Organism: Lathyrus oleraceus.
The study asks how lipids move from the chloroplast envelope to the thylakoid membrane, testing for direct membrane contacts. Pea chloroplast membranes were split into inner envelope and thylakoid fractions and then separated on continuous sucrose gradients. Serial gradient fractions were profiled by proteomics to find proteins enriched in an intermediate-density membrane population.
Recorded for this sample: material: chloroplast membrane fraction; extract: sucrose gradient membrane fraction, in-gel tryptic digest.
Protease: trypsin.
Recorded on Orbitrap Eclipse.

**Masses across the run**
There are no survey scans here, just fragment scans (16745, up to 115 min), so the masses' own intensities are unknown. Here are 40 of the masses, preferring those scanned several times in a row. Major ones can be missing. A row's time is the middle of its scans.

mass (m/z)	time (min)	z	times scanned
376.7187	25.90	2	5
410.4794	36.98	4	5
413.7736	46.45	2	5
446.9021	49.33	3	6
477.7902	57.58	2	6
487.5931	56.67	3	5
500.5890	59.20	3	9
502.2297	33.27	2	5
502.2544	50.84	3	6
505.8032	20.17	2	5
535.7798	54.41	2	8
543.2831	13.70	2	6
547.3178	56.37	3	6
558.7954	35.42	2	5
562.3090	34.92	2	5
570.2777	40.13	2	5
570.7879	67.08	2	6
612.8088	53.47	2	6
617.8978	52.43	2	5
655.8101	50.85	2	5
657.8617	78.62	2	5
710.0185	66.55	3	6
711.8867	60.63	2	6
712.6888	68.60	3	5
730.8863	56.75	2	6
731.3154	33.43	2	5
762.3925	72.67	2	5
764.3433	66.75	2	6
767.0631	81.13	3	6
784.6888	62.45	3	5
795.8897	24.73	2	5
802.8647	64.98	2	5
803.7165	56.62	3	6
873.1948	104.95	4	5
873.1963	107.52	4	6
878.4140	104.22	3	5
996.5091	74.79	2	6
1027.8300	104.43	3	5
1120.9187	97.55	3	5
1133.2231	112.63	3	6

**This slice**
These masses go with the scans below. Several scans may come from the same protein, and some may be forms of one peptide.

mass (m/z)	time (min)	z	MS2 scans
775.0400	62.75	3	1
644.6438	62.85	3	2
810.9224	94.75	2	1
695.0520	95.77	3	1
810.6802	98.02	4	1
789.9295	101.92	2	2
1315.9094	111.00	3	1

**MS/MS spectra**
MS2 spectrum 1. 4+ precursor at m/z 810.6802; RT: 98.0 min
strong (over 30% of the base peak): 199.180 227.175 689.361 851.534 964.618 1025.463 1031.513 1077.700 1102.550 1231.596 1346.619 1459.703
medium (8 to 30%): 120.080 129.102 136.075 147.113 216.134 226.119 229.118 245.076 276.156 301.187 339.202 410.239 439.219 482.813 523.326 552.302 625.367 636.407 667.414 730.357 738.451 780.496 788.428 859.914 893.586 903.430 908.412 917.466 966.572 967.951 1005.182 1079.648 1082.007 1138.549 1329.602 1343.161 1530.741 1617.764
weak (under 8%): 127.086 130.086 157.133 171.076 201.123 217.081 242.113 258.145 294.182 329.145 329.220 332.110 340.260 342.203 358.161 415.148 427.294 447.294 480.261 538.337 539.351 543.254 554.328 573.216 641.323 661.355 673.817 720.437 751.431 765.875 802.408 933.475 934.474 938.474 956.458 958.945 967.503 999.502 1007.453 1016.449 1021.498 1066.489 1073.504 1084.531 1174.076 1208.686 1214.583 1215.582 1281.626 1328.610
Fragment ions: y1 +K at 147.11; y2 +E at 276.16; y3 +Y at 439.22; y4 +L at 552.30; y5 +H at 689.36; y6 +V at 788.43; y7 +E at 917.47; y8 +N at 1031.51; y9 +A at 1102.55; y10 +E at 1231.60; y11 +D at 1346.62; y11++ at 673.82; y12 +L at 1459.70; y12++ at 730.36; y13 +A at 1530.74; y13++ at 765.88; y14 +S at 1617.76; y15++ +T at 859.91; y16++ +S at 903.43; y17++ +E at 967.95; y18++ +D at 1025.46; y19++ +L at 1082.01; y20++ +L at 1138.55; y21++ +A at 1174.08; y24++ +PQL at 1343.16; y25+++ +K at 938.47; y27+++ +LS at 1005.18; b2 +LL at 227.18; b3 +L at 340.26; b4 +S at 427.29; b7 +KPQ at 780.50; b8 +L at 893.59; b8++ at 447.29; b9 +A at 964.62; b9++ at 482.81; b10 +L at 1077.70; b10++ at 539.35; y1-H2O at 129.10; y1-NH3 at 130.09; y2-H2O at 258.15; y9-H2O at 1084.53; y11-H2O at 1328.61; y11-NH3 at 1329.60; y17-H2O++ at 958.95; a2 at 199.18; int(LS) at 201.12; int(SK) at 216.13; int(ES) at 217.08; int(PQ) at 226.12; int(LD) at 229.12; int(DE) at 245.08; int(LSK) at 329.22; int(DES) at 332.11; int(PQL) at 339.20; int(LLD) at 342.20; int(LDE) at 358.16; int(PQLA) at 410.24; int(PQLAL) at 523.33; int(HLYE) at 543.25; int(PQLALL) at 636.41; imm(Y) at 136.08
Top candidate: LLLSKPQLALLDESTSALDEANEVHLYEK
Certainty: very strong
Next best: n/a
Source protein: Canalicular multispecific organic anion transporter 1 (KIW84_013641, A0A9D5GY39)

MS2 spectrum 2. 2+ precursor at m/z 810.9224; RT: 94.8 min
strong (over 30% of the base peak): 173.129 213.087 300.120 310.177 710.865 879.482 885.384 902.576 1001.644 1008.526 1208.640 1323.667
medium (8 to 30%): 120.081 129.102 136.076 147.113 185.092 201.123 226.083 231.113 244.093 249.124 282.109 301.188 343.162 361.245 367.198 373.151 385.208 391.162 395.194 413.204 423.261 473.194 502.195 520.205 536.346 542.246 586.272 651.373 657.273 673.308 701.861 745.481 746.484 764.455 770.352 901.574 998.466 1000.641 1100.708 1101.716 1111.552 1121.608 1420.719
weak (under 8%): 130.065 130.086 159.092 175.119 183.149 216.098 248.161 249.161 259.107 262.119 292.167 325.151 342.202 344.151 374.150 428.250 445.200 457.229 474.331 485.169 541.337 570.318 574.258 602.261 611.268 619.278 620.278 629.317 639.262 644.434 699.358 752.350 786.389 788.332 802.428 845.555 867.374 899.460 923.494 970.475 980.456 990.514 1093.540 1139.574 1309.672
Fragment ions: y1 +K at 147.11; y2 +Y at 310.18; y3 +I at 423.26; y4 +I at 536.35; y5 +D at 651.37; y6 +I at 764.46; y7 +D at 879.48; y8 +E at 1008.53; y9 +L at 1121.61; y10 +S at 1208.64; y11 +D at 1323.67; y12 +P at 1420.72; y12++ at 710.87; b2 +SL at 201.12; b4 +PD at 413.20; b9 at 970.48; y1-H2O at 129.10; y1-NH3 at 130.09; y2-H2O at 292.17; y8-H2O at 990.51; y12-H2O++ at 701.86; b4-H2O at 395.19; a2 at 173.13; a4 at 385.21; int(PD-CO) at 185.09; int(PD) at 213.09; int(PDS-H2O) at 282.11; int(PDS) at 300.12; int(IDI) at 342.20; int(DIDI) at 457.23; int(PDSLE) at 542.25; int(PDSLED) at 657.27; imm(Y) at 136.08
Top candidate: SLPDSLEDIDIIYK
Certainty: very strong
Next best: n/a
Source protein: Canalicular multispecific organic anion transporter 1 (KIW84_013641, A0A9D5GY39)

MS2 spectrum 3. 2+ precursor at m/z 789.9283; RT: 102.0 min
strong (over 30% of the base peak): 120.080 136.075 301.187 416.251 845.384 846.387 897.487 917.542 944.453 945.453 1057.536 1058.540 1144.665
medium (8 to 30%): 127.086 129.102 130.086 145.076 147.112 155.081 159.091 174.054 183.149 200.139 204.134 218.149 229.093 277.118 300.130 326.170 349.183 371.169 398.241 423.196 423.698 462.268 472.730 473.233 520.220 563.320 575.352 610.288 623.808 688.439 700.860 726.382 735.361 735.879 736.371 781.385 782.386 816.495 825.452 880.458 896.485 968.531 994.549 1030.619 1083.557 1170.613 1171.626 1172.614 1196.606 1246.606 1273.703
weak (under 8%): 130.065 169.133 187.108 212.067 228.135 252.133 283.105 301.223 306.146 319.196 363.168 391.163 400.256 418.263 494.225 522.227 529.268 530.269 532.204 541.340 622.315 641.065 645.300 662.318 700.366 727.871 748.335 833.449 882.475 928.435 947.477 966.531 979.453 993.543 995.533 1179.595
Fragment ions: y3 +SSR at 349.18; y4 +I at 462.27; y5 +L at 575.35; y6 +L at 688.44; y7 +Q at 816.50; y8 +T at 917.54; y9 +L at 1030.62; y10 +N at 1144.67; y11 +E at 1273.70; b3 +SAF at 306.15; b6 +ENL at 662.32; b5-NH3 at 532.20; imm(F) at 120.08
Top candidate: SAFENLTQLLISSR
Certainty: very strong
Next best: n/a
Source protein: Canalicular multispecific organic anion transporter 1 (KIW84_013641, A0A9D5GY39)
Looks chimeric with: RSEM[Oxidation]PLDVLINNAAVYFPTAK (3+), giving y1 at 147.11; y2 at 218.15; y3 at 319.20; y4 at 416.25; b4 at 520.22; y5 at 563.32; y6 at 726.38; y7 at 825.45; b7 at 845.38; y8 at 896.49; b8 at 944.45; b9 at 1057.54; b10 at 1170.61

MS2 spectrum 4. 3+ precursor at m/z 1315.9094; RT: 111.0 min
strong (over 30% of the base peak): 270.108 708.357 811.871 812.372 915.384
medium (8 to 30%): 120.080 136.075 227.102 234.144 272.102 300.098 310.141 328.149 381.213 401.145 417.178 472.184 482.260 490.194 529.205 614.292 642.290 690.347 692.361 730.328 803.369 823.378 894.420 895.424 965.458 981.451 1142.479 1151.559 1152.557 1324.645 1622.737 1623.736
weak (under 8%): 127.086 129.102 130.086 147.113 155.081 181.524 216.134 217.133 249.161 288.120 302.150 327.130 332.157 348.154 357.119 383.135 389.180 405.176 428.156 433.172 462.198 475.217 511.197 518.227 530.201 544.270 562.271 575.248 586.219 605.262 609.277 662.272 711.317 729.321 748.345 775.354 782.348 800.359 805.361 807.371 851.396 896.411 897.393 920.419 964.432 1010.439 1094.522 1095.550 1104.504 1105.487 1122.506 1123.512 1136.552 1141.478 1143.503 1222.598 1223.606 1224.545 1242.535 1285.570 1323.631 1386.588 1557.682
Fragment ions: none made
Top candidate: none found

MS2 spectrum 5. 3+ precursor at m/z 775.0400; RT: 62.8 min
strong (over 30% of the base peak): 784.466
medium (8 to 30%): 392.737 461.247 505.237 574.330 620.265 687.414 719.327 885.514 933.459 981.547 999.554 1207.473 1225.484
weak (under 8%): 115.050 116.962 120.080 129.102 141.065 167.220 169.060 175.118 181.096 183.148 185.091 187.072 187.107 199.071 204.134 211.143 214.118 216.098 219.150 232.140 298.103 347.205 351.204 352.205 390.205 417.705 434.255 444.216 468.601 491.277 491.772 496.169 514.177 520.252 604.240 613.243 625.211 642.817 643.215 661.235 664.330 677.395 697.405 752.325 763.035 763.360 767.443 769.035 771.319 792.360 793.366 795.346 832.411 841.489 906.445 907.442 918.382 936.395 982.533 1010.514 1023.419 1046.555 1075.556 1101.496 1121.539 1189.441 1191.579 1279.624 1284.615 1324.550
Fragment ions: y1 +R at 175.12; y3 +TA at 347.21; y4 +N at 461.25; y5 +I at 574.33; y6 +L at 687.41; y7 +P at 784.47; y7++ at 392.74; y8 +T at 885.51; y9 +N at 999.55; b2 +EG at 187.07; b6 at 661.24; b8 +KF at 936.40; b9 +S at 1023.42; b11 +SD at 1225.48; b11++ at 613.24; b12 +V at 1324.55; y4-NH3 at 444.22; y7-NH3 at 767.44; y8-H2O++ at 434.26; y9-H2O at 981.55; y9-NH3 at 982.53; y9-H2O++ at 491.28; y9-NH3++ at 491.77; b2-H2O at 169.06; b3-H2O at 298.10; b5-H2O at 514.18; b6-H2O at 643.22; b7-H2O at 771.32; b8-H2O at 918.38; b11-H2O at 1207.47; b11-H2O++ at 604.24; prec-H2O+++ at 769.04; int(PL-CO) at 183.15; int(PL) at 211.14; int(VN) at 214.12; int(NT) at 216.10; imm(F) at 120.08
Top candidate: EGEDTEKFSSDVNTPLINTAR
Certainty: very strong
Next best: n/a
Source protein: Canalicular multispecific organic anion transporter 1 (KIW84_013641, A0A9D5GY39)

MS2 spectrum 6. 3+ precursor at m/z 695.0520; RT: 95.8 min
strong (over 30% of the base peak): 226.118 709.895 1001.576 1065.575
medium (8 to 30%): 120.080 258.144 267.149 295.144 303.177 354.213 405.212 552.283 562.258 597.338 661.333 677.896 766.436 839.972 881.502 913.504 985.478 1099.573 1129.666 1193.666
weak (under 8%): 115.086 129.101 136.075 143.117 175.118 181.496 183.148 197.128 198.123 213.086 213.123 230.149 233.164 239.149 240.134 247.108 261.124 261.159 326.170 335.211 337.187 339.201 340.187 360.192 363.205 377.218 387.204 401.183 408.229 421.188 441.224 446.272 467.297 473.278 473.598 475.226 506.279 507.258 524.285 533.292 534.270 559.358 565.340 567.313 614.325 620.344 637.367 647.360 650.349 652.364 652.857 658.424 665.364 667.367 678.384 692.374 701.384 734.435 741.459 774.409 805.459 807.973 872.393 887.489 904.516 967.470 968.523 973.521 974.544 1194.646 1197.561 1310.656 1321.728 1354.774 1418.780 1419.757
Fragment ions: y1 +R at 175.12; y4 +GTL at 446.27; y5 +L at 559.36; y6 +V at 658.42; y7 +M[Oxidation] at 805.46; y8 +Y at 968.52; y9 +P at 1065.58; y9++ at 533.29; y10 +K at 1193.67; y10++ at 597.34; y11 +Q at 1321.73; y12 +P at 1418.78; y12++ at 709.90; y13++ +L at 766.44; y14++ +F at 839.97; y15++ +F at 913.50; b3 +SGI at 258.14; b4 +F at 405.21; b5 +F at 552.28; b6 +L at 665.36; y7-CH4SO at 741.46; y9-CH4SO at 1001.58; y9-H2O++ at 524.29; y10-CH4SO at 1129.67; y10-CH4SO++ at 565.34; y11-H2O++ at 652.36; y11-NH3++ at 652.86; y12-CH4SO at 1354.77; y12-CH4SO++ at 677.90; y12-NH3++ at 701.38; y13-CH4SO++ at 734.44; y14-CH4SO++ at 807.97; y15-CH4SO++ at 881.50; b3-H2O at 240.13; b4-H2O at 387.20; b5-H2O at 534.27; b6-H2O at 647.36; a3 at 230.15; a4 at 377.22; a6 at 637.37; int(PQ-CO) at 198.12; int(PQ) at 226.12; int(IF-CO) at 233.16; int(PY) at 261.12; int(IF) at 261.16; int(FF-CO) at 267.15; int(FF) at 295.14; int(LPQ) at 339.20; int(PQK) at 354.21; int(M[Oxidation]VL) at 360.19; int(IFF) at 408.23; int(LPQK) at 467.30; int(PQKPY) at 614.33; imm(F) at 120.08; imm(Y) at 136.08
Top candidate: SGIFFLPQKPYM[Oxidation]VLGTLR
Certainty: very strong
Next best: n/a
Source protein: Canalicular multispecific organic anion transporter 1 (KIW84_013641, A0A9D5GY39)

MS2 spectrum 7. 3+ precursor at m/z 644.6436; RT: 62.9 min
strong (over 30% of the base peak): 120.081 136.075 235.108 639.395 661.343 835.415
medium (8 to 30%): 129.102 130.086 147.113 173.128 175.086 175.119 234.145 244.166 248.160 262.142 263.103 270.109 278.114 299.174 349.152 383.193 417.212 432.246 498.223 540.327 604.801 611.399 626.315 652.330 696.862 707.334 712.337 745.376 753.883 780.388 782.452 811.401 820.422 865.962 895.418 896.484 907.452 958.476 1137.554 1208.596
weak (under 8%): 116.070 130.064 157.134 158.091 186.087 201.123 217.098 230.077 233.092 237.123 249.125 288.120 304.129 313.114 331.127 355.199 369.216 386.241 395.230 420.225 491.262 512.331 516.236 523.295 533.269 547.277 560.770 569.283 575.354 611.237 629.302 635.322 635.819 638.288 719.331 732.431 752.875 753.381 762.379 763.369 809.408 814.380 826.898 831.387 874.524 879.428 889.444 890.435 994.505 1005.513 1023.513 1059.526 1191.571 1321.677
Fragment ions: y1 +K at 147.11; y2 +T at 248.16; y3 +F at 395.23; y5 +EQ at 652.33; y6 +Q at 780.39; y7 +D at 895.42; y8 +K at 1023.51; y9 +N at 1137.55; y9++ at 569.28; y10 +A at 1208.60; y10++ at 604.80; y11 +L at 1321.68; y11++ at 661.34; y12++ +A at 696.86; y13++ +N at 753.88; y14++ +Y at 835.42; b2 +DF at 263.10; y1-H2O at 129.10; y1-NH3 at 130.09; y2-NH3++ at 116.07; y6-H2O at 762.38; y6-NH3 at 763.37; y9-NH3++ at 560.77; y10-NH3 at 1191.57; y13-NH3++ at 745.38; y14-NH3++ at 826.90; a2 at 235.11; int(NA-CO) at 158.09; int(NA) at 186.09; int(FT) at 249.13; int(YN) at 278.11; int(NAL) at 299.17; int(YNA) at 349.15; imm(F) at 120.08; imm(Y) at 136.08
Top candidate: DFYNALANKDQEQFTK
Certainty: very strong
Next best: n/a
Source protein: Canalicular multispecific organic anion transporter 1 (KIW84_013641, A0A9D5GY39)

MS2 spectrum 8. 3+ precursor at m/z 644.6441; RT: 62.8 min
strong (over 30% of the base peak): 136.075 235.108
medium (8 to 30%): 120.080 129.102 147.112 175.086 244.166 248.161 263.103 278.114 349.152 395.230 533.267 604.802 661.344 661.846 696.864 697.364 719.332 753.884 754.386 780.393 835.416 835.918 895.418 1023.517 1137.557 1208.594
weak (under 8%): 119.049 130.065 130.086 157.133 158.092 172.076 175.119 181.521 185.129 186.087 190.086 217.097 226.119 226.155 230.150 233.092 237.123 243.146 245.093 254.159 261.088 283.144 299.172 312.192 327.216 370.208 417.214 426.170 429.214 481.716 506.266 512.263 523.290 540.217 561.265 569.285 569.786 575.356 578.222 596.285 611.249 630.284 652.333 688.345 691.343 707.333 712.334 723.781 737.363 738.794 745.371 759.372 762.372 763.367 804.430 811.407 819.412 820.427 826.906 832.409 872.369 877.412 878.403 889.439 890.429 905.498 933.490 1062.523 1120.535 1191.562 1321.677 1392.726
Same precursor as scan 7 and at about the same time. Recurring here: scan 7's y9++, y10, y10++, y11, y11++, y12++, y13++ and y14++.
Fragment ions: y1 +K at 147.11; y2 +T at 248.16; y3 +F at 395.23; y4 +Q at 523.29; y5 +E at 652.33; y6 +Q at 780.39; y7 +D at 895.42; y8 +K at 1023.52; y8++ at 512.26; y9 +N at 1137.56; y9++ at 569.29; y10 +A at 1208.59; y10++ at 604.80; y11 +L at 1321.68; y11++ at 661.34; y12 +A at 1392.73; y12++ at 696.86; y13++ +N at 753.88; y14++ +Y at 835.42; b2 +DF at 263.10; b3 +Y at 426.17; b4 +N at 540.22; b5 +A at 611.25; y1-H2O at 129.10; y1-NH3 at 130.09; y2-H2O at 230.15; y4-NH3 at 506.27; y6-H2O at 762.37; y6-NH3 at 763.37; y7-H2O at 877.41; y7-NH3 at 878.40; y9-NH3 at 1120.54; y10-NH3 at 1191.56; y10-NH3++ at 596.29; y12-NH3++ at 688.35; y13-NH3++ at 745.37; y14-NH3++ at 826.91; b2-H2O at 245.09; a2 at 235.11; int(AL-CO) at 157.13; int(NA-CO) at 158.09; int(AL) at 185.13; int(NA) at 186.09; int(NK) at 243.15; int(YN) at 278.11; int(NAL) at 299.17; int(YNA) at 349.15; int(NALA) at 370.21; int(ANKD) at 429.21; imm(F) at 120.08; imm(Y) at 136.08; y9++ isotope at 569.79; y11++ isotope at 661.85; y12++ isotope at 697.36; y13++ isotope at 754.39; y14++ isotope at 835.92
Top candidate: DFYNALANKDQEQFTK
Certainty: very strong
Next best: n/a
Source protein: Canalicular multispecific organic anion transporter 1 (KIW84_013641, A0A9D5GY39)

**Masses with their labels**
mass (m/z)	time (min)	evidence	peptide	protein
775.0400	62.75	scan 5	EGEDTEKFSSDVNTPLINTAR	Canalicular multispecific organic anion transporter 1 (A0A9D5GY39)
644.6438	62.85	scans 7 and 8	DFYNALANKDQEQFTK	Canalicular multispecific organic anion transporter 1 (A0A9D5GY39)
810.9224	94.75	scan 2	SLPDSLEDIDIIYK	Canalicular multispecific organic anion transporter 1 (A0A9D5GY39)
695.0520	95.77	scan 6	SGIFFLPQKPYM[Oxidation]VLGTLR	Canalicular multispecific organic anion transporter 1 (A0A9D5GY39)
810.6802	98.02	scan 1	LLLSKPQLALLDESTSALDEANEVHLYEK	Canalicular multispecific organic anion transporter 1 (A0A9D5GY39)
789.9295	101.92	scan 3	SAFENLTQLLISSR	Canalicular multispecific organic anion transporter 1 (A0A9D5GY39)
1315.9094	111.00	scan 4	unknown	-

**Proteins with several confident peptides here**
- Scans 1, 2, 3, 5, 6, 7 and 8: 6 peptides of Canalicular multispecific organic anion transporter 1 (KIW84_013641, A0A9D5GY39). These scans cover residues 154-169, 341-354, 437-450, 536-556, 570-587 and 673-701 of its 753 residues.